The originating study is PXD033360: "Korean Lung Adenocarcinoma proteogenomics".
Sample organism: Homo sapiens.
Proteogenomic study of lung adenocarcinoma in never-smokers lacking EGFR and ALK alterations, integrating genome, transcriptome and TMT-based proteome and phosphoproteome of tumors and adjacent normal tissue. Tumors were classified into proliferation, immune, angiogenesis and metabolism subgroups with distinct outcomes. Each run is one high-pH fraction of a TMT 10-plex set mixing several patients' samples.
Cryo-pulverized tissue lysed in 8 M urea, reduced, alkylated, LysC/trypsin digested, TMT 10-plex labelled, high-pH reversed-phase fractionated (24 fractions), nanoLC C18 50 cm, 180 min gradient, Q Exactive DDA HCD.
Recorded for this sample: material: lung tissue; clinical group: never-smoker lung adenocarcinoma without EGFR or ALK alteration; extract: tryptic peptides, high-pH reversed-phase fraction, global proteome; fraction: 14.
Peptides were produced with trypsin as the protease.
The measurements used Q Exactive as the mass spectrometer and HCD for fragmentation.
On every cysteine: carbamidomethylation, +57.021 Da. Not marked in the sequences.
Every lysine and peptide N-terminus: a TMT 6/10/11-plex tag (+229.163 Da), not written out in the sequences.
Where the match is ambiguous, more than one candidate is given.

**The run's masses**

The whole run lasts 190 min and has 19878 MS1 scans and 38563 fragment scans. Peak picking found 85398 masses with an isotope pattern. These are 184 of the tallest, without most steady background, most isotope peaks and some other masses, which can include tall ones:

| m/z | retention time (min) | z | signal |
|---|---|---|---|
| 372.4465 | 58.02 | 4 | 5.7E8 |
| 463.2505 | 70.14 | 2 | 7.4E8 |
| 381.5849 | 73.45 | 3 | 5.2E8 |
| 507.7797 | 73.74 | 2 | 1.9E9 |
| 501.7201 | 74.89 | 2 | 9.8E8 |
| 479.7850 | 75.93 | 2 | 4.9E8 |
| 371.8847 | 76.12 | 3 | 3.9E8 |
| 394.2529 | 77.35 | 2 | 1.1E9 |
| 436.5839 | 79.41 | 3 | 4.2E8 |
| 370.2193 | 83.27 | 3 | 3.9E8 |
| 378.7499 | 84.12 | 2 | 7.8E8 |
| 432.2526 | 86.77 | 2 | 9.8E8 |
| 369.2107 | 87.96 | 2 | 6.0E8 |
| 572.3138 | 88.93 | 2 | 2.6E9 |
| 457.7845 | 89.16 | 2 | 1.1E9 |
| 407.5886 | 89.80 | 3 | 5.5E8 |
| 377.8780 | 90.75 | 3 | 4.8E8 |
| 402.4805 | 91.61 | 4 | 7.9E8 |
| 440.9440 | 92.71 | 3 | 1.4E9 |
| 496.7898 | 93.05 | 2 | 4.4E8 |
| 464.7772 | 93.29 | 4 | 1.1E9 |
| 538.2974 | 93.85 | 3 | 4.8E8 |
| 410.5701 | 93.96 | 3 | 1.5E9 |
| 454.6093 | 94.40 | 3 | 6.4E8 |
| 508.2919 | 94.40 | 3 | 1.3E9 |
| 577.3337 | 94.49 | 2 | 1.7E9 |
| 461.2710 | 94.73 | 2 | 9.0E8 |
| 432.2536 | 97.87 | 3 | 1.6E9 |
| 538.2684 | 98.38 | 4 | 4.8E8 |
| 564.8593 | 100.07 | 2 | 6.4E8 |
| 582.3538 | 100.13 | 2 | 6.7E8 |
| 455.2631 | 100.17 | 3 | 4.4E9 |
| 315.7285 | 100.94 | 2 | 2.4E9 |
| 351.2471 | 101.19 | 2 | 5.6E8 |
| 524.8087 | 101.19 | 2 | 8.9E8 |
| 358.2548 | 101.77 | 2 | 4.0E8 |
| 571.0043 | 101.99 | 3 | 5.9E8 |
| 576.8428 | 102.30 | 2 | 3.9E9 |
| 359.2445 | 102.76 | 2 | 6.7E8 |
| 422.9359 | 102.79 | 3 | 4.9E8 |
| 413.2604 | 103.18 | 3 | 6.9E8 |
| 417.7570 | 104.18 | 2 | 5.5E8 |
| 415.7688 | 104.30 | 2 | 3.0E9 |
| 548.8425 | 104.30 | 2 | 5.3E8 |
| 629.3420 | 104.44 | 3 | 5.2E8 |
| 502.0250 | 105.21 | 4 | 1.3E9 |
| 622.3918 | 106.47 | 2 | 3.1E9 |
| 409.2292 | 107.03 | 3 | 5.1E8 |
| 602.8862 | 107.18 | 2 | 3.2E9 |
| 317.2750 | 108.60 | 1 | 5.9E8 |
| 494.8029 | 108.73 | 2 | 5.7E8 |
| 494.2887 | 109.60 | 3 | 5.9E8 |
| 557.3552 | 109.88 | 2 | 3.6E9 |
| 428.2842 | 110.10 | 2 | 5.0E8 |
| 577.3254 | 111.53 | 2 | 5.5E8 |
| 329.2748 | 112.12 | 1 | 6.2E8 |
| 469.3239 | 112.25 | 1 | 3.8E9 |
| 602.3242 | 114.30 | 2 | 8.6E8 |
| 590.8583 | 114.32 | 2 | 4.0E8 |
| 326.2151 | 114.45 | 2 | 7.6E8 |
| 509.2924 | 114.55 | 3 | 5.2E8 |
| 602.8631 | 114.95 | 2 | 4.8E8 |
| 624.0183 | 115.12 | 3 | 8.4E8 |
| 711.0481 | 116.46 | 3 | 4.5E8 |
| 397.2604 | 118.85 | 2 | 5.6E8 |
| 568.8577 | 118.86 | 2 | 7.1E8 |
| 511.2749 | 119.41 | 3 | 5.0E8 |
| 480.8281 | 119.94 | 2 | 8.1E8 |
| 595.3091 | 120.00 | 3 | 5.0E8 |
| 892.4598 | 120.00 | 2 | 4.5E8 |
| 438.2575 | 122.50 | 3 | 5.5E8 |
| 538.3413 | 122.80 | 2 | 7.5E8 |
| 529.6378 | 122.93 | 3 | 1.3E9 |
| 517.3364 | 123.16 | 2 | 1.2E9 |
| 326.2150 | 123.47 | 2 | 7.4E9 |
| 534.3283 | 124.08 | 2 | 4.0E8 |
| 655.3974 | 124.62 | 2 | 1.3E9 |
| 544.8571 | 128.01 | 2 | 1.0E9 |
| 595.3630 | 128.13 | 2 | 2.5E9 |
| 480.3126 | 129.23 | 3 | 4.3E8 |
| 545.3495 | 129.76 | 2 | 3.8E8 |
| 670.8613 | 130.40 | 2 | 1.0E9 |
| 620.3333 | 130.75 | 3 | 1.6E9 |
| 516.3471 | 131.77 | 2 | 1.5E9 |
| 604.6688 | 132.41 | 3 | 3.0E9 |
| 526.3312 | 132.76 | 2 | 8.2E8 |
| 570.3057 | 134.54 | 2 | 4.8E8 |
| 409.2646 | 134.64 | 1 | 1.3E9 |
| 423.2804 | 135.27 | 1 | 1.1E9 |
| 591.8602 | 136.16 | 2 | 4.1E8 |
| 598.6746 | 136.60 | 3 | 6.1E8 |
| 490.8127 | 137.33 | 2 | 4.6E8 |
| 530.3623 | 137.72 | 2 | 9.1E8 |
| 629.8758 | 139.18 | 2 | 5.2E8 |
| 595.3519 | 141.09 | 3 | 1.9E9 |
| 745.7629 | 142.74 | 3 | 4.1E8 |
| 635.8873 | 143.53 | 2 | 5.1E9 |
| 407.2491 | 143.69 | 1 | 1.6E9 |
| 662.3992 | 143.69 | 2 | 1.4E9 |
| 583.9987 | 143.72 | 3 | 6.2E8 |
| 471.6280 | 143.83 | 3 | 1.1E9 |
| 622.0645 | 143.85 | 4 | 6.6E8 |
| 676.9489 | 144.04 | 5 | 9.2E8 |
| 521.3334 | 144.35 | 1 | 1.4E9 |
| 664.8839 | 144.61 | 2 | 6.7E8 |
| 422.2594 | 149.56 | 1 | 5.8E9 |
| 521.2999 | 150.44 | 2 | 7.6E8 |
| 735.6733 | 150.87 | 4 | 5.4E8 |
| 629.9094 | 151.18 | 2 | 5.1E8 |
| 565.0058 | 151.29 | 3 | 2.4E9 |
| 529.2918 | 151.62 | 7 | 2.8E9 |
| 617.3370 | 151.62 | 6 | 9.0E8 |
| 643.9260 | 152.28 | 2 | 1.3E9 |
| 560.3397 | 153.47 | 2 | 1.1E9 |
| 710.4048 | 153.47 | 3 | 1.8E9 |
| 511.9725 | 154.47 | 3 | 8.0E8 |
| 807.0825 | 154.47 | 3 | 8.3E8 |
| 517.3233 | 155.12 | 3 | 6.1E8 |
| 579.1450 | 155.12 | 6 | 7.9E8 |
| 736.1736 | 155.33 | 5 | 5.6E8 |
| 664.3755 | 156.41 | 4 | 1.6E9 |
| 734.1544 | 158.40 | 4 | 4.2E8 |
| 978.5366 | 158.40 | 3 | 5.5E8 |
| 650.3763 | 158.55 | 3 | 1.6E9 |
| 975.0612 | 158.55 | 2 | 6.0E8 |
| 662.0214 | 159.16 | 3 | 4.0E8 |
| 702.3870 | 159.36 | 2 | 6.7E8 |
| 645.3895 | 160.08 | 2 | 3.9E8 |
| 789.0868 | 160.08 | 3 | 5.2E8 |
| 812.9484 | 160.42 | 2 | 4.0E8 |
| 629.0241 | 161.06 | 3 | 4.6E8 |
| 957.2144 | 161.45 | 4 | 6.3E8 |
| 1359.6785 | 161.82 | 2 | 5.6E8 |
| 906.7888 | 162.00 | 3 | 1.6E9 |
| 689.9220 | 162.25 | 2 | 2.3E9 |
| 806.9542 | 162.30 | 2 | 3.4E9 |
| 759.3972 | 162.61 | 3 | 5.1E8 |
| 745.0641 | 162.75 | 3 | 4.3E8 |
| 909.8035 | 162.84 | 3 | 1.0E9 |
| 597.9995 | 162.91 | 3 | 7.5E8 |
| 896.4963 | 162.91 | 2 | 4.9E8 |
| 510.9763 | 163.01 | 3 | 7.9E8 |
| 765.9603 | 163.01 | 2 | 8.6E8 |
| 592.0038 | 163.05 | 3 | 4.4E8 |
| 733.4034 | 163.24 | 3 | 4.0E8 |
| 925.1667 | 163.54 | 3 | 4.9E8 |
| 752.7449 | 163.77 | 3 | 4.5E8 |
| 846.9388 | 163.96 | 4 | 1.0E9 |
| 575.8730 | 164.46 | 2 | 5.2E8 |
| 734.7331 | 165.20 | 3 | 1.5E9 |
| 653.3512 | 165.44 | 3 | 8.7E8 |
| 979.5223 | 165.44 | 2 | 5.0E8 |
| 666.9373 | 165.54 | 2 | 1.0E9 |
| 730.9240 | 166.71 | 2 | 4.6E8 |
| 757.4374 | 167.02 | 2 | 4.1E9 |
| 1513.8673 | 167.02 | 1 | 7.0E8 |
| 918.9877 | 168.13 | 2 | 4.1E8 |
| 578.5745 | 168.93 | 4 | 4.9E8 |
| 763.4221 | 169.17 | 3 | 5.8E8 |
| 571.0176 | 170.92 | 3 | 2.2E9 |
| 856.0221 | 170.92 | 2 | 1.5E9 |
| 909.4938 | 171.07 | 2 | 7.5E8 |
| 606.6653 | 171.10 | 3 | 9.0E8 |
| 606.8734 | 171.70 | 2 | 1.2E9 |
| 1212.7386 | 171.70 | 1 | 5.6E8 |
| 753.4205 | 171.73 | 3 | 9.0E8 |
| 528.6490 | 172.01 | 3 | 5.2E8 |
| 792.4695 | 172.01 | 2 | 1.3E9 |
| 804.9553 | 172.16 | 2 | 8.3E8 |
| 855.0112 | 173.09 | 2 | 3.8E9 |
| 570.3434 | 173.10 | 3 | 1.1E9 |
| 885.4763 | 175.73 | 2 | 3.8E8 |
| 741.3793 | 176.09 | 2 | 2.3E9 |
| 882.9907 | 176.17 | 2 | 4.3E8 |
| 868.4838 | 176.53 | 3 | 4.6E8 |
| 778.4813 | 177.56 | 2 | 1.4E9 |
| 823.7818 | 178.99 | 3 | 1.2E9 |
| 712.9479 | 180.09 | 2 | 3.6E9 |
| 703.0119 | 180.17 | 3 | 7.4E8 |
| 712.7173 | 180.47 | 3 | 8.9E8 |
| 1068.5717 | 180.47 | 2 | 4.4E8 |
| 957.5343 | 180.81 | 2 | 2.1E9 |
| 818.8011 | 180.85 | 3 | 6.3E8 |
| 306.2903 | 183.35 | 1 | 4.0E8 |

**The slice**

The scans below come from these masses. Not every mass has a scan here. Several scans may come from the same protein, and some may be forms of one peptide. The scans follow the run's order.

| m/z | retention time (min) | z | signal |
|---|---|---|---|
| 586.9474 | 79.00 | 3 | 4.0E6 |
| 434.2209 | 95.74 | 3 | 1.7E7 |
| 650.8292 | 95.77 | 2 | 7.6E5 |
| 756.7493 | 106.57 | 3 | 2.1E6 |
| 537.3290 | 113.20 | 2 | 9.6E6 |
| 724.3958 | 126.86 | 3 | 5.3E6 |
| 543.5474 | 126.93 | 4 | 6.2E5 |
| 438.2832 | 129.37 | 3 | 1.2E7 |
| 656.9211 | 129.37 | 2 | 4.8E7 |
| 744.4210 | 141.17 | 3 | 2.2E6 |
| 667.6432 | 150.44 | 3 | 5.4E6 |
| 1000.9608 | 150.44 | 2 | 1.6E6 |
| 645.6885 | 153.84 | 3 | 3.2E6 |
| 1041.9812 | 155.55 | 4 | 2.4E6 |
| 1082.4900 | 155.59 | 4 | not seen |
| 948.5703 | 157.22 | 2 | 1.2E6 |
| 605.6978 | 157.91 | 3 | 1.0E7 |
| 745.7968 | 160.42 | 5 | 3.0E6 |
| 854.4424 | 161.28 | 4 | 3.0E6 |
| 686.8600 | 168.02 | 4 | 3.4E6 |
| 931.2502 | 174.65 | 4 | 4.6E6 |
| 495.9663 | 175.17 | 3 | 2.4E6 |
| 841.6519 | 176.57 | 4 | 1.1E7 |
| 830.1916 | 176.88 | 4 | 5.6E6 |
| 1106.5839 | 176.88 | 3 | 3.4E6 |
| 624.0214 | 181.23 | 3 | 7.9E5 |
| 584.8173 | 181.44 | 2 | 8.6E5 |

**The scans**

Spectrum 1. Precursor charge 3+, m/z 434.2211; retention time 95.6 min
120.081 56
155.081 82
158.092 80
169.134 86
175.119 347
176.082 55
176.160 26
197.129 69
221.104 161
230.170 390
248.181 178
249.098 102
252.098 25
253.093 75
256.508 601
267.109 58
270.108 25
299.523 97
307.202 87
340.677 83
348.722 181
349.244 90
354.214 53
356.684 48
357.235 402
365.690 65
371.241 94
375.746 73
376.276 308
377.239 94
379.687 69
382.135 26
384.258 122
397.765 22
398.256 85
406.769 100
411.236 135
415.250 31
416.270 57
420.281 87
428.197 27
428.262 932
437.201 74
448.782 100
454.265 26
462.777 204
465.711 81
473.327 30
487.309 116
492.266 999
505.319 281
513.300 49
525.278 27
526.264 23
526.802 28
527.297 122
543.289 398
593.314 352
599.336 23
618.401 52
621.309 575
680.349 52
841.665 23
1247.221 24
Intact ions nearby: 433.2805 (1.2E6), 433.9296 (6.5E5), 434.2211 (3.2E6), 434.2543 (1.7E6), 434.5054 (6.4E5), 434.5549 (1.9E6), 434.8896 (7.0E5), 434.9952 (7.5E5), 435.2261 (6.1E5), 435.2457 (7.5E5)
Putative peptide: FDEHDGPVR
Certainty: 0.99
Alternatives: none found
From: Coatomer subunit alpha (COPA, P53621)
Identified fragments: 120.081 is Imm-F; 155.081 is int GP; 158.092 is y1-NH3; 169.134 is int PV-CO; 175.119 is y1; 197.129 is int PV; 230.170 is tag ion; 249.098 is int EH-H2O; 253.093 is int HD; 267.109 is int EH; 270.108 is int DGP; 340.677 is y6²⁺; 349.244 is a1; 354.214 is y3-NH3; 371.241 is y3; 377.239 is b1; 379.687 is b4²⁺; 382.135 is int DEH; 411.236 is y4-NH3; 428.197 is b5-H2O²⁺; 428.262 is y4; 437.201 is b5²⁺; 465.711 is b6²⁺; 492.266 is b2; 525.278 is y5-H2O; 526.264 is y5-NH3; 543.289 is y5; 593.314 is a3; 621.309 is b3; 680.349 is y6

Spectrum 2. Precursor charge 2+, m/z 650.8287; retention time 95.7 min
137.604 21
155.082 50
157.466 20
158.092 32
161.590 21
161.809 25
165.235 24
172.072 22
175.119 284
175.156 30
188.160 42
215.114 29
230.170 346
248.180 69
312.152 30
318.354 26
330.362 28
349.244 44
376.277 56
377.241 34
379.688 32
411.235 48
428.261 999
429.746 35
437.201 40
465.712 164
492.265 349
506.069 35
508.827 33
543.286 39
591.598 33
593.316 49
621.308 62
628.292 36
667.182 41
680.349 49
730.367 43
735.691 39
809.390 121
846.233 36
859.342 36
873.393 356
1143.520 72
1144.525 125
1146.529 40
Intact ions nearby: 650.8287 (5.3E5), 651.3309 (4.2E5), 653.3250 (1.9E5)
The same neutral mass as scan 1, in a different charge state and at about the same time. Recurring here: that scan's b3, b4²⁺, b5²⁺, b6²⁺, y1, y4, y5 and y6.
Putative peptide: FDEHDGPVR
Certainty: 0.99
Alternatives: none found
From: Coatomer subunit alpha (COPA, P53621)
Identified fragments: 155.082 is int GP; 158.092 is y1-NH3; 175.119 is y1; 230.170 is tag ion; 349.244 is a1; 377.241 is b1; 379.688 is b4²⁺; 411.235 is y4-NH3; 428.261 is y4; 437.201 is b5²⁺; 465.712 is b6²⁺; 492.265 is b2; 543.286 is y5; 593.316 is a3; 621.308 is b3; 680.349 is y6; 809.390 is y7; 873.393 is b5

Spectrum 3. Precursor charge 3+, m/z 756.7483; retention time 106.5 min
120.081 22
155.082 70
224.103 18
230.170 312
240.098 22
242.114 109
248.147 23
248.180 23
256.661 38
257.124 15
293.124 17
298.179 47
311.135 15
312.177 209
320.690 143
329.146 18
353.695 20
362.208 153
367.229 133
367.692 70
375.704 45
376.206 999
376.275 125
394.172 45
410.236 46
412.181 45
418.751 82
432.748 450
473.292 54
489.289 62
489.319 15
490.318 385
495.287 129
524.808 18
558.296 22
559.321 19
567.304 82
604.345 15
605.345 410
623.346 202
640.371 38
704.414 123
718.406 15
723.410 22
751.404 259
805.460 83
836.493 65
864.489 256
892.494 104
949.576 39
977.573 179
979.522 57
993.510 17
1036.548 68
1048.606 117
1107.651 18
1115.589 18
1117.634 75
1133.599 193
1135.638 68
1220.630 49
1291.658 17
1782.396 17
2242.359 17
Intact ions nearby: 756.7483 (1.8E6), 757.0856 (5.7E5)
Putative peptide: HQQQLLASPGSSTVDNK
Certainty: 0.99
Alternatives: none found
From: Exportin-4 (XPO4, Q9C0E2)
Identified fragments: 155.082 is int PG; 224.103 is int SPG-H2O; 230.170 is tag ion; 242.114 is int SPG; 248.147 is b2²⁺; 257.124 is int QQ; 312.177 is b3²⁺; 329.146 is int VDN; 367.229 is b1; 367.692 is b4-NH3²⁺; 376.206 is b4²⁺; 376.275 is y1; 432.748 is b5²⁺; 473.292 is y2-NH3; 489.289 is b6²⁺; 490.318 is y2; 495.287 is b2; 524.808 is b7²⁺; 558.296 is y9-H2O²⁺; 559.321 is b8-H2O²⁺; 567.304 is y9²⁺; 605.345 is y3; 623.346 is b3; 704.414 is y4; 723.410 is a4; 751.404 is b4; 805.460 is y5; 836.493 is a5; 864.489 is b5; 892.494 is y6; 949.576 is a6; 977.573 is b6; 979.522 is y7; 1036.548 is y8; 1048.606 is b7; 1107.651 is a8; 1115.589 is y9-H2O; 1117.634 is b8-H2O; 1133.599 is y9; 1135.638 is b8; 1220.630 is y10; 1291.658 is y11

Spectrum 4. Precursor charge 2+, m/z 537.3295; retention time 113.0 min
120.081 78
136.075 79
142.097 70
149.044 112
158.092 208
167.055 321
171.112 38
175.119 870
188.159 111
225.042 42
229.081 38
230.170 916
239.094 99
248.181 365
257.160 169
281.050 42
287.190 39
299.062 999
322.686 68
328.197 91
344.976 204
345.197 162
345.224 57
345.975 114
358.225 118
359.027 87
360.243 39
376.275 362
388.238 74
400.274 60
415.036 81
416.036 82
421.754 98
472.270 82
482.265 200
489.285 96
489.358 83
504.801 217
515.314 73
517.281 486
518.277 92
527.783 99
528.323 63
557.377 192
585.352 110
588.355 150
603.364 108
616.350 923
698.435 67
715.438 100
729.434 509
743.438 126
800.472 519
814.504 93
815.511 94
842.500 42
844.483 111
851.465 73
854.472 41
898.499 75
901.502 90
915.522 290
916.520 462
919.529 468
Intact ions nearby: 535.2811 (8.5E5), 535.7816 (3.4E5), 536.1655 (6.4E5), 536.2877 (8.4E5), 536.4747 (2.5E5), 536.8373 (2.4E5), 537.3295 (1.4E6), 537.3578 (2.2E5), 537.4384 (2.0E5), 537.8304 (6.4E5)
Putative peptide: GTEVLAVR
Certainty: 0.99
Alternatives: none found
From: Nucleotide exchange factor SIL1 (SIL1, Q9H173)
Identified fragments: 158.092 is y1-NH3; 175.119 is y1; 230.170 is tag ion; 257.160 is y2-NH3; 287.190 is b1; 328.197 is y3-NH3; 345.224 is y3; 360.243 is a2; 388.238 is b2; 489.285 is a3; 517.281 is b3; 528.323 is parent-H2O²⁺; 557.377 is y5; 588.355 is a4; 616.350 is b4; 729.434 is b5; 800.472 is b6

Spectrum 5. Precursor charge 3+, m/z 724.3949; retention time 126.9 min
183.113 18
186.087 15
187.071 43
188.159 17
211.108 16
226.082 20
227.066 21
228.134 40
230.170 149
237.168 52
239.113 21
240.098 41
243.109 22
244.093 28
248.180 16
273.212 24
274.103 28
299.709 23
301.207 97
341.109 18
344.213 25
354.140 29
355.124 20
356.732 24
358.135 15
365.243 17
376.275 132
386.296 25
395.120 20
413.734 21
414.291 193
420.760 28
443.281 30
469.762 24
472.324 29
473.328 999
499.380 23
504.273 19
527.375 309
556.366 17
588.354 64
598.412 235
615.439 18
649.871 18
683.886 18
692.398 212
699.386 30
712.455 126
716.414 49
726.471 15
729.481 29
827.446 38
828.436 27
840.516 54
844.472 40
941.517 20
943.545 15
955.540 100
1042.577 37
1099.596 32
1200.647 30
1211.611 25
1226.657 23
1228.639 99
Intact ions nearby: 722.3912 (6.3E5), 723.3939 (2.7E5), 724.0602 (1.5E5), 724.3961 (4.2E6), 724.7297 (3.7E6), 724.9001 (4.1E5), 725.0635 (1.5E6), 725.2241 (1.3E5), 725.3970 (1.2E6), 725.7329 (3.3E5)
Putative peptide: ALLANQDSGEVQQDPK
Certainty: 0.99
Alternatives: none found
From: Serine--tRNA ligase, mitochondrial (SARS2, Q9NP81)
Identified fragments: 186.087 is int AN; 187.071 is int GE; 228.134 is int VQ; 230.170 is tag ion; 237.168 is y2²⁺; 243.109 is int NQ; 244.093 is int QD; 273.212 is a1; 274.103 is int SGE; 301.207 is b1; 358.135 is int NQD; 376.275 is y1; 386.296 is a2; 413.734 is y5-H2O²⁺; 414.291 is b2; 473.328 is y2; 499.380 is a3; 527.375 is b3; 588.354 is y3; 598.412 is b4; 699.386 is y4-NH3; 712.455 is b5; 716.414 is y4; 827.446 is y5-NH3; 840.516 is b6; 844.472 is y5; 943.545 is y6; 955.540 is b7; 1042.577 is b8; 1099.596 is b9; 1200.647 is a10; 1211.611 is b10-NH3; 1228.639 is b10

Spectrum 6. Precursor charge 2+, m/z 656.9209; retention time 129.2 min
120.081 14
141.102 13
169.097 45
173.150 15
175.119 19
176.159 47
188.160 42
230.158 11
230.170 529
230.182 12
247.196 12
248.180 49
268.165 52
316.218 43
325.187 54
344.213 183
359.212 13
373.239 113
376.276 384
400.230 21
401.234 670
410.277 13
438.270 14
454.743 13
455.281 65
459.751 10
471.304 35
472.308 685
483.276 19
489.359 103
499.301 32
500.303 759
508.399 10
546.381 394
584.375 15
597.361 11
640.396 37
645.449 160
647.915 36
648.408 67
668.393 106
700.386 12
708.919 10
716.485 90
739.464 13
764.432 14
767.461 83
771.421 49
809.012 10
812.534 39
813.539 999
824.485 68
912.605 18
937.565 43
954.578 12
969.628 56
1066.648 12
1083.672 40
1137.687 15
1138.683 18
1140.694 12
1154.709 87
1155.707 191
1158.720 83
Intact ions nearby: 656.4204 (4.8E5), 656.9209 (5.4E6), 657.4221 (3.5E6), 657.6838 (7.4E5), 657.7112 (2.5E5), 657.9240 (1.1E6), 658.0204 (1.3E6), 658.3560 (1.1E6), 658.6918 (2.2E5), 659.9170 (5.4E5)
Putative peptide: NGVPAVGLK
Certainty: 0.99
Alternatives: none found
From: Coatomer subunit alpha (COPA, P53621)
Identified fragments: 141.102 is int PA-CO; 169.097 is int PA; 230.170 is tag ion; 268.165 is int VPA; 316.218 is a1; 325.187 is int GVPA; 344.213 is b1; 373.239 is a2; 376.276 is y1; 401.234 is b2; 438.270 is int PAVGL; 472.308 is a3; 483.276 is b3-NH3; 489.359 is y2; 500.303 is b3; 546.381 is y3; 597.361 is b4; 640.396 is a5; 645.449 is y4; 647.915 is parent-H2O²⁺; 648.408 is parent-NH3²⁺; 668.393 is b5; 716.485 is y5; 739.464 is a6; 767.461 is b6; 813.539 is y6; 824.485 is b7; 912.605 is y7; 937.565 is b8; 969.628 is y8

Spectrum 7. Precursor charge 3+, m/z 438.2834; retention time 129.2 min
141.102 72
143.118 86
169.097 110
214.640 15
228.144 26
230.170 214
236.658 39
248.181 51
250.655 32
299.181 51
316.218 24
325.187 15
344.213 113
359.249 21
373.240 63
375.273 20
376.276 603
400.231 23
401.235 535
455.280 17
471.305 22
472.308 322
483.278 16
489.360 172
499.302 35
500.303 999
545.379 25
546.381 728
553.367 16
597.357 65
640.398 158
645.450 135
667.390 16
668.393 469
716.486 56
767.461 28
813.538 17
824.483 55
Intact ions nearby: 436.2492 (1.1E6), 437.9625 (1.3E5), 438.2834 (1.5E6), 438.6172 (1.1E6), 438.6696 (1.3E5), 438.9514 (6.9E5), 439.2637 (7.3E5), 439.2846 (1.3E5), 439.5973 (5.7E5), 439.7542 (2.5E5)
The same neutral mass as scan 6, in a different charge state and at about the same time. Shared peaks include that scan's b6, b7, y1, y2, y3, y4, y5 and y6.
Putative peptide: NGVPAVGLK
Certainty: 0.99
Alternatives: none found
From: Coatomer subunit alpha (COPA, P53621)
Identified fragments: 141.102 is int PA-CO; 169.097 is int PA; 230.170 is tag ion; 316.218 is a1; 325.187 is int GVPA; 344.213 is b1; 359.249 is y1-NH3; 373.240 is a2; 376.276 is y1; 401.235 is b2; 472.308 is a3; 483.278 is b3-NH3; 489.360 is y2; 500.303 is b3; 546.381 is y3; 597.357 is b4; 640.398 is a5; 645.450 is y4; 668.393 is b5; 716.486 is y5; 767.461 is b6; 813.538 is y6; 824.483 is b7

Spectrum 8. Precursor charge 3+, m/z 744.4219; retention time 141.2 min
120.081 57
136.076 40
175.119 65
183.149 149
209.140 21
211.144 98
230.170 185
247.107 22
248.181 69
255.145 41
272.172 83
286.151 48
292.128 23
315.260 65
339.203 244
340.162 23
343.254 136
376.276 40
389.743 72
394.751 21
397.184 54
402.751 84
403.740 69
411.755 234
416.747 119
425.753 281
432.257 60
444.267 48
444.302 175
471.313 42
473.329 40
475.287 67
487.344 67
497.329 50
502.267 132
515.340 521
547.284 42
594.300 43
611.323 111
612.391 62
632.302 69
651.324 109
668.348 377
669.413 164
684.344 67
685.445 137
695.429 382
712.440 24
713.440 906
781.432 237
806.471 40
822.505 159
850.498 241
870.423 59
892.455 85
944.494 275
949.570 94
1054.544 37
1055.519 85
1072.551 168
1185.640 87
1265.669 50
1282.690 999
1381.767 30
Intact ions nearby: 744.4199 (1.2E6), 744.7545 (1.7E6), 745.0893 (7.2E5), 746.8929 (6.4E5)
Putative peptide: ITAPTHVPLQYIGPNQPR
Certainty: 0.99
Alternatives: none found
From: Serine--tRNA ligase, mitochondrial (SARS2, Q9NP81)
Identified fragments: 136.076 is Imm-Y; 175.119 is y1; 183.149 is int PL-CO; 211.144 is int PL; 230.170 is tag ion; 255.145 is y2-NH3; 272.172 is y2; 292.128 is int QY; 315.260 is a1; 339.203 is int PLQ; 340.162 is int PNQ; 343.254 is b1; 397.184 is int GPNQ; 416.747 is b6-H2O²⁺; 425.753 is b6²⁺; 444.302 is b2; 475.287 is b7²⁺; 487.344 is a3; 497.329 is b3-H2O; 502.267 is int PLQY; 515.340 is b3; 594.300 is y5-NH3; 611.323 is y5; 612.391 is b4; 651.324 is y6-NH3; 668.348 is y6; 685.445 is a5; 695.429 is b5-H2O; 713.440 is b5; 781.432 is y7; 822.505 is a6; 850.498 is b6; 944.494 is y8; 949.570 is b7; 1055.519 is y9-NH3; 1072.551 is y9; 1185.640 is y10; 1265.669 is y11-NH3; 1282.690 is y11; 1381.767 is y12

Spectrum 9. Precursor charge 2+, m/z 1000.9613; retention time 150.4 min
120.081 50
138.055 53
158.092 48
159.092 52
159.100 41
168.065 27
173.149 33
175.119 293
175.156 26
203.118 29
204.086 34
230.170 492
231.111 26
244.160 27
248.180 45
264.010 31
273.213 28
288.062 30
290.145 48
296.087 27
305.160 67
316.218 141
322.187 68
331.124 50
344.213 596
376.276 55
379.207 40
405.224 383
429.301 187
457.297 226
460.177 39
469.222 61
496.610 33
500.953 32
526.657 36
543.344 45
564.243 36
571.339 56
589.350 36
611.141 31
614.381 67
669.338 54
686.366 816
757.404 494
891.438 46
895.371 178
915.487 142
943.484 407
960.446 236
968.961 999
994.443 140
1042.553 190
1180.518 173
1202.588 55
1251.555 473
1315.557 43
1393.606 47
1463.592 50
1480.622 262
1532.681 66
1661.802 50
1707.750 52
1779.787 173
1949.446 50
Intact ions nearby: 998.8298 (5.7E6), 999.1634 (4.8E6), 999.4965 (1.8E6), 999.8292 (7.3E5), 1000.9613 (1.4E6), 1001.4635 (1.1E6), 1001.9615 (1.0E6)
Putative peptide: NINDAWVCTNDM[Oxidation]FR
Certainty: 0.99
Alternatives: none found
From: Nuclear transport factor 2 (NUTF2, P61970)
Identified fragments: 120.081 is Imm-F; 158.092 is y1-NH3; 159.092 is Imm-W; 175.119 is y1; 230.170 is tag ion; 305.160 is y2-NH3; 316.218 is a1; 322.187 is y2; 331.124 is int TND; 344.213 is b1; 405.224 is y3-CH4SO; 429.301 is a2; 457.297 is b2; 469.222 is y3; 543.344 is a3; 571.339 is b3; 669.338 is b4-NH3; 686.366 is b4; 757.404 is b5; 895.371 is y7-CH4SO; 915.487 is a6; 943.484 is b6; 968.961 is parent-CH4SO²⁺; 994.443 is y8-CH4SO; 1042.553 is b7; 1180.518 is y9-CH4SO; 1202.588 is b8; 1251.555 is y10-CH4SO; 1315.557 is y10; 1480.622 is y12-CH4SO

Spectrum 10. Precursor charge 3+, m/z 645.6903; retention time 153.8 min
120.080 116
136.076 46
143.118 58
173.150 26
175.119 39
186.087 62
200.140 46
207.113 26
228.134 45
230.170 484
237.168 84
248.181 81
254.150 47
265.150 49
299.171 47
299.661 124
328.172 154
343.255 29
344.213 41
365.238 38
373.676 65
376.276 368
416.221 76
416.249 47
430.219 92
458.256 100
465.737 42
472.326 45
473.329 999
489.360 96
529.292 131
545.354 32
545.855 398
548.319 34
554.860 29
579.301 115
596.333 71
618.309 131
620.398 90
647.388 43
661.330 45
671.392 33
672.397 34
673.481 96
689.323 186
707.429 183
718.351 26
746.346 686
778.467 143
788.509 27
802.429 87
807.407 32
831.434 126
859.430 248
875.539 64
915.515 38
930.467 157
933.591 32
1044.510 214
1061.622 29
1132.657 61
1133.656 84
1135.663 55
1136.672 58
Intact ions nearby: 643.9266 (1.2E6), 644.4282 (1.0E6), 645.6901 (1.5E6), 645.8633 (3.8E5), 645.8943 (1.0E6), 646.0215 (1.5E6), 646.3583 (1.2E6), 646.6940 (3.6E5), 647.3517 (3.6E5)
Putative peptide: NNACGIANLASFPK
Certainty: 0.99
Alternatives: none found
From: Cathepsin K (CTSK, P43235)
Identified fragments: 120.080 is Imm-F; 186.087 is int NA; 200.140 is int NL-CO; 228.134 is int NL; 230.170 is tag ion; 237.168 is y2²⁺; 299.171 is int IAN; 344.213 is b1; 376.276 is y1; 458.256 is b2; 473.329 is y2; 529.292 is b3; 620.398 is y3; 661.330 is a4; 689.323 is b4; 707.429 is y4; 718.351 is a5; 746.346 is b5; 778.467 is y5; 831.434 is a6; 859.430 is b6; 930.467 is b7; 1044.510 is b8

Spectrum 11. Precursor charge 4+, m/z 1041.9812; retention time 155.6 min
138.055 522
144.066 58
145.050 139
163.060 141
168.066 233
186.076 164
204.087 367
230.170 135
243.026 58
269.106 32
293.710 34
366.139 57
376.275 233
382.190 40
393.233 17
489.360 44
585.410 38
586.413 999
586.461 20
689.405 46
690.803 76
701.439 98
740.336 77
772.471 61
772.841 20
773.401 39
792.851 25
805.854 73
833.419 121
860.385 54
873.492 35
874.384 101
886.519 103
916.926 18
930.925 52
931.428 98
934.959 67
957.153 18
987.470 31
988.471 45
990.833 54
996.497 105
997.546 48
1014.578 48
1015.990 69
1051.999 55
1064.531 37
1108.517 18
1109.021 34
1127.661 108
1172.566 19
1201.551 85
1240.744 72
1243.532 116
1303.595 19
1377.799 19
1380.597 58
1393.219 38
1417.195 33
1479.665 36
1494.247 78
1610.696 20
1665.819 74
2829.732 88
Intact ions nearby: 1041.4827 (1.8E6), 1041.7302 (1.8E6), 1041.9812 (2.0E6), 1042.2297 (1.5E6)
Putative peptide: no peptide assigned

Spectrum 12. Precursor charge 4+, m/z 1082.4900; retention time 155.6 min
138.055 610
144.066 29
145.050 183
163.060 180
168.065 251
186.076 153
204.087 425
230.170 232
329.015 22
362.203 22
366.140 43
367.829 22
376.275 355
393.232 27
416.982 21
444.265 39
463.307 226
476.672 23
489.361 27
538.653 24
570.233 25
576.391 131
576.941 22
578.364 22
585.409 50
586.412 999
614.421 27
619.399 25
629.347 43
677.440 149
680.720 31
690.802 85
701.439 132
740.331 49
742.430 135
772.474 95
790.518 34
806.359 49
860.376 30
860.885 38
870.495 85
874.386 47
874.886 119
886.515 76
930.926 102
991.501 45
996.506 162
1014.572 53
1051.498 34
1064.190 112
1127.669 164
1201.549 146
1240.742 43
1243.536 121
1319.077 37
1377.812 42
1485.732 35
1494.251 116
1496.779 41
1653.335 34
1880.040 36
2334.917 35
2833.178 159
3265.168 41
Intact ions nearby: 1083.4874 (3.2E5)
Putative peptide: YGN[Glycan:HexNAc2Hex7]MTEDHVMHLLQNADPLK at M+2
Certainty: 0.90
Alternatives: none found
From: HLA class II histocompatibility antigen gamma chain (CD74, P04233)
Identified fragments: 138.055 is oxonium HexNAc fragment; 144.066 is oxonium HexNAc fragment; 168.065 is oxonium HexNAc-2H2O; 186.076 is oxonium HexNAc-H2O; 204.087 is oxonium HexNAc; 230.170 is tag ion; 366.140 is oxonium HexHexNAc; 376.275 is y1; 393.232 is b1; 489.361 is y2; 586.412 is y3; 701.439 is y4; 772.474 is y5; 886.515 is y6; 996.506 is Y1³⁺; 1014.572 is y7; 1064.190 is Y2³⁺; 1127.669 is y8; 1240.742 is y9; 1377.812 is y10; 1494.251 is Y1²⁺

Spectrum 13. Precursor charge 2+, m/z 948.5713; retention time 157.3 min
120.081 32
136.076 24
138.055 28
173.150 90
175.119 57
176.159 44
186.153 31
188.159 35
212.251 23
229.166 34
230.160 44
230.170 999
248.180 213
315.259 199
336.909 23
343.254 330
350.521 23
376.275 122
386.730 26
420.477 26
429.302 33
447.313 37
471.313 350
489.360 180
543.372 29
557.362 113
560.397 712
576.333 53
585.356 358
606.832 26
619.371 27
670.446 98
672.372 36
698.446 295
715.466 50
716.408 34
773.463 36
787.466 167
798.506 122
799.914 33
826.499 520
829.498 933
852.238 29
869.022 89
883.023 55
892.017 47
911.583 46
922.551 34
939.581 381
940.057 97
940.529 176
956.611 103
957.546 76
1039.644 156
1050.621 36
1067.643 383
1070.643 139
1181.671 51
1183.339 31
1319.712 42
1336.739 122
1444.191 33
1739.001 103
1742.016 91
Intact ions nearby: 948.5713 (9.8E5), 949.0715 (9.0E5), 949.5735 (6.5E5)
Putative peptide: LQNLQLQPGN[Deamidated]AKL
Certainty: 0.99
Alternatives: none found
From: Sterol carrier protein 2 (SCP2, P22307)
Identified fragments: 230.170 is tag ion; 315.259 is a1; 343.254 is b1; 429.302 is int AK; 471.313 is b2; 489.360 is y2; 543.372 is y3-NH3; 557.362 is a3; 560.397 is y3; 585.356 is b3; 670.446 is a4; 698.446 is b4; 798.506 is a5; 826.499 is b5; 829.498 is y6; 883.023 is b12²⁺; 911.583 is a6; 922.551 is b6-NH3; 939.581 is b6; 940.057 is parent-NH3²⁺; 940.529 is y7-NH3; 1039.644 is a7; 1050.621 is b7-NH3; 1067.643 is b7; 1070.643 is y8; 1181.671 is y9-NH3; 1319.712 is b10-NH3; 1336.739 is b10

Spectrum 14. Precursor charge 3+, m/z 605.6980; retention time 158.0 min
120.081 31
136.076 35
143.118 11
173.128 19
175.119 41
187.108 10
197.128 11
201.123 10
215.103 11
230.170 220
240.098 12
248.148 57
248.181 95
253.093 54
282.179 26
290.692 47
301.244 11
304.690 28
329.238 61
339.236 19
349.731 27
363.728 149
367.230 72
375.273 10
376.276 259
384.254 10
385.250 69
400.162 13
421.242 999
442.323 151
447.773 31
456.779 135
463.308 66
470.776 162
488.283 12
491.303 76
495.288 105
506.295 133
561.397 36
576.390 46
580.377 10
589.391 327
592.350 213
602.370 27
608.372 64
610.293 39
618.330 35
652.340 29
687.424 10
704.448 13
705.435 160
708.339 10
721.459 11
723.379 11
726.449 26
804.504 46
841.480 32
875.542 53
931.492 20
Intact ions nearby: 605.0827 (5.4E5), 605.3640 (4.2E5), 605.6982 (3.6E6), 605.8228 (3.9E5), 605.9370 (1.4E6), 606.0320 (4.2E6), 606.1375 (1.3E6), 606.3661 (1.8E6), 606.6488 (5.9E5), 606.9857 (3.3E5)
Putative peptide: VIFHDVAVLTDK
Certainty: 0.99
Alternatives: none found
From: Xyloside xylosyltransferase 1 (XXYLT1, Q8NBI6)
Identified fragments: 120.081 is Imm-F; 187.108 is int DV-CO; 215.103 is int DV; 230.170 is tag ion; 253.093 is int HD; 301.244 is a1; 329.238 is b1; 363.728 is b4²⁺; 376.276 is y1; 400.162 is int FHD; 421.242 is b5²⁺; 442.323 is b2; 470.776 is b6²⁺; 491.303 is y2; 506.295 is b7²⁺; 561.397 is a3; 589.391 is b3; 592.350 is y3; 687.424 is y4-H2O; 705.435 is y4; 726.449 is b4; 804.504 is y5; 841.480 is b5; 875.542 is y6

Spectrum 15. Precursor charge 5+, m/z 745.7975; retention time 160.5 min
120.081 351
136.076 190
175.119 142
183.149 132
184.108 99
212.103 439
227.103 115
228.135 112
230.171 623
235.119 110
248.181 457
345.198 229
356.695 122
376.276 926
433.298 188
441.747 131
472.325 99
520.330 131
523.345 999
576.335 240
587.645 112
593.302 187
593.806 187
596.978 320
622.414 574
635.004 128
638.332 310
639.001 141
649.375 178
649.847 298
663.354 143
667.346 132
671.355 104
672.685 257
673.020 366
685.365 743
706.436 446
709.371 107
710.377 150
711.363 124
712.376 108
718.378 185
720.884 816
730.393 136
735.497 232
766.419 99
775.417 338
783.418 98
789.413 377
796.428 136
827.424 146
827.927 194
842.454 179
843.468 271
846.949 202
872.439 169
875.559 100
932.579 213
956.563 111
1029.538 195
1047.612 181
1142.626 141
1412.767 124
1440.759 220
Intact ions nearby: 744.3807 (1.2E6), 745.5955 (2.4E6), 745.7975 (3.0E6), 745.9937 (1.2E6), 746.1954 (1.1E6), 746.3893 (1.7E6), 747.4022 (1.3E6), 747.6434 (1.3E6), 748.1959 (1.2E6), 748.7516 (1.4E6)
Putative peptide: DHDRFWVLAAHPNLNLFAAGHDGGM[Oxidation]IVFK at M+2
Certainty: 0.65
Alternatives: DHDRFWVLAAHP[Oxidation]NLNLFAAGHDGGMIVFK at M+2 (prob. 0.20)
From: Coatomer subunit alpha (COPA, P53621)
Identified fragments, assuming the first: 120.081 is Imm-F; 184.108 is int PN-CO; 212.103 is int PN; 228.135 is int NL; 230.171 is tag ion; 235.119 is int HP; 345.198 is b1; 376.276 is y1; 523.345 is y2; 593.302 is b7²⁺; 593.806 is b7²⁺+i; 596.978 is b13³⁺; 622.414 is y3; 649.847 is b8²⁺; 672.685 is b15³⁺; 673.020 is b15³⁺+i; 685.365 is b9²⁺; 710.377 is b16³⁺; 712.376 is b10-NH3²⁺; 720.884 is b10²⁺; 735.497 is y4; 789.413 is b11²⁺; 875.559 is y6-CH4SO; 932.579 is y7-CH4SO; 1047.612 is y8-CH4SO; 1412.767 is a10; 1440.759 is b10

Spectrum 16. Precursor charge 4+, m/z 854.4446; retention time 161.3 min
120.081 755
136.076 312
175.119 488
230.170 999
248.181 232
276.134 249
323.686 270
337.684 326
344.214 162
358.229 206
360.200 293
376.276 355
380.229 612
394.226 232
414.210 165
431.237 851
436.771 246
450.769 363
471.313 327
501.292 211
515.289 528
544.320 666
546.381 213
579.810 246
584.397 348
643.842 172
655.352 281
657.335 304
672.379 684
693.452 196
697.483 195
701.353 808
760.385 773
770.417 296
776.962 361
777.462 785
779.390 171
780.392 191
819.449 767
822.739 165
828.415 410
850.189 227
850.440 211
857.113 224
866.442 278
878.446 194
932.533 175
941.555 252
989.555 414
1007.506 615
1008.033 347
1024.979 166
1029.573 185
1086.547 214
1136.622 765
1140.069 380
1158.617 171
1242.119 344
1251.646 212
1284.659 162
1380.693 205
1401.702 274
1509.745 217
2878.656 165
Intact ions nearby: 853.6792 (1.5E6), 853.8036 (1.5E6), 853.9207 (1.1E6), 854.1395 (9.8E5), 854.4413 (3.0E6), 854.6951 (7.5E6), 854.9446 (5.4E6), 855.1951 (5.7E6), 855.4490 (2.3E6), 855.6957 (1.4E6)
Putative peptide: RCQILEEQDFKEEDFGLFQLAGQR
Certainty: 0.99
Alternatives: none found
From: Glomulin (GLMN, Q92990)
Identified fragments: 120.081 is Imm-F; 175.119 is y1; 230.170 is tag ion; 276.134 is int FQ; 337.684 is b3²⁺; 360.200 is y3; 394.226 is b4²⁺; 414.210 is y4-NH3; 431.237 is y4; 450.769 is b5²⁺; 515.289 is b6²⁺; 544.320 is y5; 579.810 is b7²⁺; 643.842 is b8²⁺; 655.352 is y6-NH3; 657.335 is b3-NH3; 672.379 is y6; 701.353 is b9²⁺; 760.385 is b14³⁺; 770.417 is b4-NH3; 819.449 is y7; 828.415 is b16³⁺; 850.189 is parent-NH3⁴⁺; 850.440 is parent-NH3⁴⁺+i; 932.533 is y8; 989.555 is y9; 1029.573 is b6; 1136.622 is y10; 1140.069 is b14²⁺; 1158.617 is b7; 1242.119 is b16²⁺; 1251.646 is y11; 1380.693 is y12; 1401.702 is b9; 1509.745 is y13

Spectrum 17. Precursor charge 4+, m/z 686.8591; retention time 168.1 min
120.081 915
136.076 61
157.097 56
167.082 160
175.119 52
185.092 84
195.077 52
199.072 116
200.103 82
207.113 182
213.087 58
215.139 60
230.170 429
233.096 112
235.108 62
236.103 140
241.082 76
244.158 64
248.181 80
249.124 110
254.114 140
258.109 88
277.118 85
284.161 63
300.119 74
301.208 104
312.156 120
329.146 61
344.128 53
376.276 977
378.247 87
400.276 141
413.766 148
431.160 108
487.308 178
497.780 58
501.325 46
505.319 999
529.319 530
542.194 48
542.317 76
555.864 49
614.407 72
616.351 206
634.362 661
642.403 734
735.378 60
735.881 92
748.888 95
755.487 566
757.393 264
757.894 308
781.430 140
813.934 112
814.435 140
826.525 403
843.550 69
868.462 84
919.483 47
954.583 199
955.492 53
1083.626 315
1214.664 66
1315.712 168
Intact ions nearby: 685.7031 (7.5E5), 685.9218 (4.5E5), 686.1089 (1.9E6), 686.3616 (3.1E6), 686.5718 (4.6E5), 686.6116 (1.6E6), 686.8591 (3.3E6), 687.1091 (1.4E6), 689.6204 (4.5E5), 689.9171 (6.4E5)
Putative peptide: AVEILAQEMM[Oxidation]TDLPSSFEEK at M+2
Certainty: 0.70
Alternatives: AVEILAQEMMTDLP[Oxidation]SSFEEK at M+2 (prob. 0.15); AVEILAQEM[Oxidation]MTDLPSSFEEK at M+2 (prob. 0.10)
From: Sterol carrier protein 2 (SCP2, P22307)
Identified fragments, assuming the first: 120.081 is Imm-F; 157.097 is int PS-CO; 167.082 is int PS-H2O; 185.092 is int PS; 200.103 is int AQ; 207.113 is int SF-CO; 230.170 is tag ion; 235.108 is int SF; 244.158 is y2-H2O²⁺; 249.124 is int FE-CO; 258.109 is int QE; 277.118 is int FE; 301.208 is b1; 329.146 is int AQE; 376.276 is y1; 400.276 is b2; 487.308 is y2-H2O; 501.325 is a3; 505.319 is y2; 529.319 is b3; 614.407 is a4; 616.351 is y3-H2O; 634.362 is y3; 642.403 is b4; 755.487 is b5; 781.430 is y4; 826.525 is b6; 868.462 is y5; 954.583 is b7; 955.492 is y6; 1083.626 is b8; 1214.664 is b9

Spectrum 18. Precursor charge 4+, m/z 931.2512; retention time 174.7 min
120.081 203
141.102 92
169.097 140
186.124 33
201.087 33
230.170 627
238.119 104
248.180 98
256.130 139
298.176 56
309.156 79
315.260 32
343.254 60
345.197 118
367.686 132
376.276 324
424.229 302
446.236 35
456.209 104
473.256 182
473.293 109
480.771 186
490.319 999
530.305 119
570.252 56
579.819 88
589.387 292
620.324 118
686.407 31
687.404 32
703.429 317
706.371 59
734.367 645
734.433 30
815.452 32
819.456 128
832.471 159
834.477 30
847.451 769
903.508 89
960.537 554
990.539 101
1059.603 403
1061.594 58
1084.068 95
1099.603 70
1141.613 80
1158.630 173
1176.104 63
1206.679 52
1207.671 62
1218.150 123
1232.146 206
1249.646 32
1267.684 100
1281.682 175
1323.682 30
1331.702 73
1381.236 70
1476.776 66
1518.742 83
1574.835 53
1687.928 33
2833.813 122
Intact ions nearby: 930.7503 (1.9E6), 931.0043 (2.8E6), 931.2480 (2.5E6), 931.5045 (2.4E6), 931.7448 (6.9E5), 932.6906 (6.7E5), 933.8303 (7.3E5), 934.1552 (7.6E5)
Putative peptide: DQFNLIVFSTEATQWRPSLVPASAENVNK at M+2
Certainty: 0.98
Alternatives: none found
From: Inter-alpha-trypsin inhibitor heavy chain H4 (ITIH4, Q14624)
Identified fragments: 120.081 is Imm-F; 141.102 is int PA-CO; 169.097 is int PA; 201.087 is int EA; 230.170 is tag ion; 238.119 is int PAS-H2O; 256.130 is int PAS; 298.176 is int PSL; 345.197 is b1; 376.276 is y1; 456.209 is int PASAE; 473.256 is b2; 473.293 is y2-NH3; 490.319 is y2; 570.252 is int PASAEN; 579.819 is y9²⁺; 589.387 is y3; 620.324 is b3; 686.407 is y4-NH3; 687.404 is y4-NH3+i; 703.429 is y4; 706.371 is a4; 734.367 is b4; 815.452 is y5-NH3; 819.456 is a5; 832.471 is y5; 847.451 is b5; 903.508 is y6; 960.537 is b6; 990.539 is y7; 1059.603 is b7; 1141.613 is y9-NH3; 1158.630 is y9; 1206.679 is b8; 1232.146 is b19²⁺; 1281.682 is b20²⁺

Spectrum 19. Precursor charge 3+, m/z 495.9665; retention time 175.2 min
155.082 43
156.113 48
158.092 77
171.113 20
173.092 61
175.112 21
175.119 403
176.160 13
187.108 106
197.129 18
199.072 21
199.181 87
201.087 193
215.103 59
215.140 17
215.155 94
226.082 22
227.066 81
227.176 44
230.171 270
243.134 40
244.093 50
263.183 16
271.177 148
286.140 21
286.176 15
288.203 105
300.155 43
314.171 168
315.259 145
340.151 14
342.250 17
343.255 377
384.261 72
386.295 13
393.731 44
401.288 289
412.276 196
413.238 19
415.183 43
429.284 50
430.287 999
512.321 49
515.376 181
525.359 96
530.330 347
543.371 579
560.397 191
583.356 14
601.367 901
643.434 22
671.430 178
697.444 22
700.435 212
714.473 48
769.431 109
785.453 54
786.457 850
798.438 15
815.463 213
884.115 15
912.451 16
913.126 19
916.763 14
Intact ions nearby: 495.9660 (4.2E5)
Putative peptide: LSLQDVAELIR
Certainty: 0.99
Alternatives: none found
From: NAD-dependent protein deacetylase sirtuin-3, mitochondrial (SIRT3, Q9NTG7)
Identified fragments: 158.092 is y1-NH3; 171.113 is int VA; 173.092 is int AE-CO; 175.119 is y1; 187.108 is int DV-CO; 199.181 is int LI-CO; 201.087 is int AE; 215.103 is int DV; 215.140 is int EL-CO; 227.176 is int LI; 230.171 is tag ion; 243.134 is int EL; 244.093 is int QD; 271.177 is y2-NH3; 286.140 is int DVA; 288.203 is y2; 300.155 is int VAE; 314.171 is int AEL; 315.259 is a1; 343.255 is b1; 384.261 is y3-NH3; 401.288 is y3; 412.276 is b2-H2O; 413.238 is int VAEL; 415.183 is int DVAE; 430.287 is b2; 512.321 is y4-H2O; 515.376 is a3; 525.359 is b3-H2O; 530.330 is y4; 543.371 is b3; 583.356 is y5-H2O; 601.367 is y5; 643.434 is a4; 671.430 is b4; 700.435 is y6; 769.431 is b5-NH3; 786.457 is b5; 798.438 is y7-NH3; 815.463 is y7

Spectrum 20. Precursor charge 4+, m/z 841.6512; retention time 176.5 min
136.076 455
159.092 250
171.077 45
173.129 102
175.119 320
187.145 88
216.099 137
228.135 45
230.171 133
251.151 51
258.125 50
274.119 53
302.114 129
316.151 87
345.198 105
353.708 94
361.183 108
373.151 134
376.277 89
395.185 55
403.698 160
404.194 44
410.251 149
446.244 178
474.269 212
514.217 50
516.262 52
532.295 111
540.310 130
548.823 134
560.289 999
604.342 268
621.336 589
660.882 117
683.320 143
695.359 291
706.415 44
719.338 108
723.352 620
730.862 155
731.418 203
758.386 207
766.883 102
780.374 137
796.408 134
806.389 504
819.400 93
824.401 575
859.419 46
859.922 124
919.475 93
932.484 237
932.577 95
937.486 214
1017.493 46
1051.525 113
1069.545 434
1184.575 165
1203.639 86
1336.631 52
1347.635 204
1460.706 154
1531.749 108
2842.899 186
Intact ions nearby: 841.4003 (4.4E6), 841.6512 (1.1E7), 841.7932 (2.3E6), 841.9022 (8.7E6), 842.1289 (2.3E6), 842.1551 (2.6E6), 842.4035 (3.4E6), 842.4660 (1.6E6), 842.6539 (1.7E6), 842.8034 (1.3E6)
Putative peptide: DTNYTLNTDSLDWALYDHLM[Oxidation]DFLADR
Certainty: 0.90
Alternatives: none found
From: Complement component 1 Q subcomponent-binding protein, mitochondrial (C1QBP, Q07021)
Identified fragments: 136.076 is Imm-Y; 159.092 is Imm-W; 175.119 is y1; 216.099 is int TN; 228.135 is int LN; 230.171 is tag ion; 251.151 is int HL; 258.125 is int WA; 274.119 is int DW-CO; 302.114 is int DW; 316.151 is int DSL; 345.198 is b1; 361.183 is y3; 373.151 is int DWA; 446.244 is b2; 474.269 is y4; 532.295 is a3; 560.289 is b3; 621.336 is y5; 695.359 is a4; 719.338 is y6-NH3; 723.352 is b4; 796.408 is a5; 806.389 is b5-H2O; 819.400 is y7-CH4SO; 824.401 is b5; 919.475 is b6-H2O; 932.484 is y8-CH4SO; 937.486 is b6; 1051.525 is b7; 1069.545 is y9-CH4SO; 1184.575 is y10-CH4SO; 1336.631 is b10-H2O; 1347.635 is y11-CH4SO; 1531.749 is y13-CH4SO

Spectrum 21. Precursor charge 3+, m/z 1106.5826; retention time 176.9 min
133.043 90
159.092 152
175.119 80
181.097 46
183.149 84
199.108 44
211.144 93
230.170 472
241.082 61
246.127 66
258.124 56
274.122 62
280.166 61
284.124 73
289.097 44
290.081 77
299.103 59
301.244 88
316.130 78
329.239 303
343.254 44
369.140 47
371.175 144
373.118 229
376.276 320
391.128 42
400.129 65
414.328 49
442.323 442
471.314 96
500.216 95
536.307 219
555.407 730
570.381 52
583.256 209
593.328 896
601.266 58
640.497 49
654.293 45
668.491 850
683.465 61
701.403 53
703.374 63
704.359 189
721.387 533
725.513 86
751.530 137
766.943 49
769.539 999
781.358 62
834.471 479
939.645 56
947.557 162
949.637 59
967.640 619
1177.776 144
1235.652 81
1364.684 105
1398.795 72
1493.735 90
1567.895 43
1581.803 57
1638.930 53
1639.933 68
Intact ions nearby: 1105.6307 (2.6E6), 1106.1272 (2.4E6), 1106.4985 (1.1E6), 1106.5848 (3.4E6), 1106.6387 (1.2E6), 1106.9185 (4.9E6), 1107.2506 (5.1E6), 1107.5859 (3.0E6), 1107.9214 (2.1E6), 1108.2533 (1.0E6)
Putative peptide: VILITPTPLCETAWEEQCIIQGCK
Certainty: 0.99
Alternatives: none found
From: Isoamyl acetate-hydrolyzing esterase 1 homolog (IAH1, Q2TAA2)
Identified fragments: 133.043 is Imm-C(cam); 159.092 is Imm-W; 181.097 is int TP-H2O; 183.149 is int PL-CO; 199.108 is int TP; 211.144 is int PL; 230.170 is tag ion; 246.127 is int LC-CO; 258.124 is int AW; 274.122 is int LC; 289.097 is int QC; 290.081 is int CE; 301.244 is a1; 316.130 is int WE; 329.239 is b1; 371.175 is int PLC; 373.118 is int CET-H2O; 376.276 is y1; 391.128 is int CET; 414.328 is a2; 442.323 is b2; 500.216 is int PLCE; 536.307 is y2; 555.407 is b3; 593.328 is y3; 601.266 is int PLCET; 640.497 is a4; 668.491 is b4; 703.374 is y4-H2O; 704.359 is y4-NH3; 721.387 is y4; 751.530 is b5-H2O; 769.539 is b5; 834.471 is y5; 939.645 is a7; 947.557 is y6; 949.637 is b7-H2O; 967.640 is b7; 1177.776 is b9; 1235.652 is y8; 1364.684 is y9; 1493.735 is y10; 1567.895 is b12; 1638.930 is b13; 1639.933 is b13+i

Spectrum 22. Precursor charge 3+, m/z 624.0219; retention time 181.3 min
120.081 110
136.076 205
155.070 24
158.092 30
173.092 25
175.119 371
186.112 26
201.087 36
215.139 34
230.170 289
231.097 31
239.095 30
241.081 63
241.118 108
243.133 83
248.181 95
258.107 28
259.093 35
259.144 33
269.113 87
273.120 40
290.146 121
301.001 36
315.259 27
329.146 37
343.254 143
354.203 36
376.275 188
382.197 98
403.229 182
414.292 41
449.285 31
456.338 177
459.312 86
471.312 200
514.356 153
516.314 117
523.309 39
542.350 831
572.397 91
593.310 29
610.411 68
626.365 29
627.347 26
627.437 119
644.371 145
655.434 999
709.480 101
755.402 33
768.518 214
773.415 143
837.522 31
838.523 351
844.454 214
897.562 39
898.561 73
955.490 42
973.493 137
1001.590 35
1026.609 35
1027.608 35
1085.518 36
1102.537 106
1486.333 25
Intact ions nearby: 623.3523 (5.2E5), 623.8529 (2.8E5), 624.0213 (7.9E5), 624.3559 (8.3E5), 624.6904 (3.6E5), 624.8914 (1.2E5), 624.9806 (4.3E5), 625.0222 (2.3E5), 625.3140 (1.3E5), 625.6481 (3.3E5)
Putative peptide: LAGALLEEAEQLLDR
Certainty: 0.99
Alternatives: none found
From: T-complex protein 1 subunit epsilon (CCT5, P48643)
Identified fragments: 158.092 is y1-NH3; 173.092 is int EA-CO; 175.119 is y1; 201.087 is int EA; 215.139 is int LE-CO; 230.170 is tag ion; 231.097 is int EE-CO; 241.081 is int EE-H2O; 243.133 is int LE; 258.107 is int EQ; 259.093 is int EE; 273.120 is y2-NH3; 290.146 is y2; 315.259 is a1; 329.146 is int AEQ; 343.254 is b1; 403.229 is y3; 414.292 is b2; 471.312 is b3; 514.356 is a4; 516.314 is y4; 542.350 is b4; 626.365 is y5-H2O; 627.347 is y5-NH3; 627.437 is a5; 644.371 is y5; 655.434 is b5; 755.402 is y6-H2O; 768.518 is b6; 773.415 is y6; 844.454 is y7; 897.562 is b7; 955.490 is y8-H2O; 973.493 is y8; 1026.609 is b8; 1027.608 is b8+i; 1085.518 is y9-NH3; 1102.537 is y9

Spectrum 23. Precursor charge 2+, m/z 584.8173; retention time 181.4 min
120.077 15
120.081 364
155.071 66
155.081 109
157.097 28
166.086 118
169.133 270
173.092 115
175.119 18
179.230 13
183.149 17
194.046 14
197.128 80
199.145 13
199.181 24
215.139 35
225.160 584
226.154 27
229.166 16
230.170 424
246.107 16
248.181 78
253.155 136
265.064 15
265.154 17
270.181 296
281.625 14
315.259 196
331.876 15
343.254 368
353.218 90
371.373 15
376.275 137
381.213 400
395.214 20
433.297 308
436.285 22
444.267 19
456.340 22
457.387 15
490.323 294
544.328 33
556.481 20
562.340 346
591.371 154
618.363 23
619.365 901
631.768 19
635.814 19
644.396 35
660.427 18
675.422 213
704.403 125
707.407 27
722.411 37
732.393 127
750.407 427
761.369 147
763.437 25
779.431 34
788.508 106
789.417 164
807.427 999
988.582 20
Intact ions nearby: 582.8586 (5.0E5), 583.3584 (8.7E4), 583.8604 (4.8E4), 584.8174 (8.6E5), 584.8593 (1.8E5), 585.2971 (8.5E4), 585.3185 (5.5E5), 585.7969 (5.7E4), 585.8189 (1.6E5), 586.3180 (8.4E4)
Putative peptide: IFEMGPVF
Certainty: 0.99
Alternatives: none found
From: Cytochrome c oxidase subunit 2 (MT-CO2, P00403)
Identified fragments: 120.081 is Imm-F; 155.081 is int GP; 166.086 is y1; 169.133 is int PV-CO; 197.128 is int PV; 230.170 is tag ion; 265.154 is y2; 315.259 is a1; 343.254 is b1; 490.323 is b2; 591.371 is a3; 619.365 is b3; 722.411 is a4; 732.393 is b4-H2O; 750.407 is b4; 779.431 is a5; 789.417 is b5-H2O; 807.427 is b5

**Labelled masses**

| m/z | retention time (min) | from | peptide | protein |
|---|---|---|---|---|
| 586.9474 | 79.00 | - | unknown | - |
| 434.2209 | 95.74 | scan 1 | FDEHDGPVR | COPA |
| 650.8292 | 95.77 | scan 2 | FDEHDGPVR | COPA |
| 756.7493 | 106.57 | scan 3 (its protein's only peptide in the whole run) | HQQQLLASPGSSTVDNK | XPO4 (rests on one peptide) |
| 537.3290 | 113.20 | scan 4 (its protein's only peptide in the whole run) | GTEVLAVR | SIL1 (rests on one peptide) |
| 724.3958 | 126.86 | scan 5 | ALLANQDSGEVQQDPK | SARS2 |
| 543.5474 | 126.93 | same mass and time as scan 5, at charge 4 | ALLANQDSGEVQQDPK | SARS2 |
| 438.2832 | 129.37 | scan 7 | NGVPAVGLK | COPA |
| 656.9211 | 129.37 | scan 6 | NGVPAVGLK | COPA |
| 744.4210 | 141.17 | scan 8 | ITAPTHVPLQYIGPNQPR | SARS2 |
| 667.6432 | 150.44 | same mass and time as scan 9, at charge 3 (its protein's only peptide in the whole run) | NINDAWVCTNDM[Oxidation]FR | NUTF2 (rests on one peptide) |
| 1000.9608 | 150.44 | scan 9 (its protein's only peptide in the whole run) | NINDAWVCTNDM[Oxidation]FR | NUTF2 (rests on one peptide) |
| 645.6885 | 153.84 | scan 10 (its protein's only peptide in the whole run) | NNACGIANLASFPK | CTSK (rests on one peptide) |
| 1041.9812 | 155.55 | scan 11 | unknown | - |
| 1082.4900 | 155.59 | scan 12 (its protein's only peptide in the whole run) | YGN[Glycan:HexNAc2Hex7]MTEDHVMHLLQNADPLK at M+2 | CD74 (rests on one peptide) |
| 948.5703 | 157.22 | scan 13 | LQNLQLQPGN[Deamidated]AKL | SCP2 |
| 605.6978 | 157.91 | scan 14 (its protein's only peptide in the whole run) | VIFHDVAVLTDK | XXYLT1 (rests on one peptide) |
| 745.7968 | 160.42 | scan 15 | DHDRFWVLAAHPNLNLFAAGHDGGM[Oxidation]IVFK at M+2 (site uncertain) | COPA |
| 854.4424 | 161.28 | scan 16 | RCQILEEQDFKEEDFGLFQLAGQR | GLMN |
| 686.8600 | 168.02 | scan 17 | AVEILAQEMM[Oxidation]TDLPSSFEEK at M+2 (site uncertain) | SCP2 |
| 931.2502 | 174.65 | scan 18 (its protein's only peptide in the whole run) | DQFNLIVFSTEATQWRPSLVPASAENVNK at M+2 | ITIH4 (rests on one peptide) |
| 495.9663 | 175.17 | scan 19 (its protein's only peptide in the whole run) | LSLQDVAELIR | SIRT3 (rests on one peptide) |
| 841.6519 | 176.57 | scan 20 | DTNYTLNTDSLDWALYDHLM[Oxidation]DFLADR | C1QBP |
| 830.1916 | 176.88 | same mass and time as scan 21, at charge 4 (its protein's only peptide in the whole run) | VILITPTPLCETAWEEQCIIQGCK | IAH1 (rests on one peptide) |
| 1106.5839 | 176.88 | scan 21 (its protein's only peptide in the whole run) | VILITPTPLCETAWEEQCIIQGCK | IAH1 (rests on one peptide) |
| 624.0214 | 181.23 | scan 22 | LAGALLEEAEQLLDR | CCT5 |
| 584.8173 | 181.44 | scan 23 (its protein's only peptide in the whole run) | IFEMGPVF | MT-CO2 (rests on one peptide) |

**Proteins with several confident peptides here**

- Scans 1, 2, 6, 7 and 15: 3 peptides of Coatomer subunit alpha (COPA, P53621). These scans cover residues 47-55, 290-318 and 994-1002 of its 1224 residues.
- Scans 5 and 8: 2 peptides of Serine--tRNA ligase, mitochondrial (SARS2, Q9NP81). These scans cover residues 119-134 and 490-507 of its 518 residues.
- Scans 13 and 17: 2 peptides of Sterol carrier protein 2 (SCP2, P22307). These scans cover residues 251-270 and 535-547 of its 547 residues.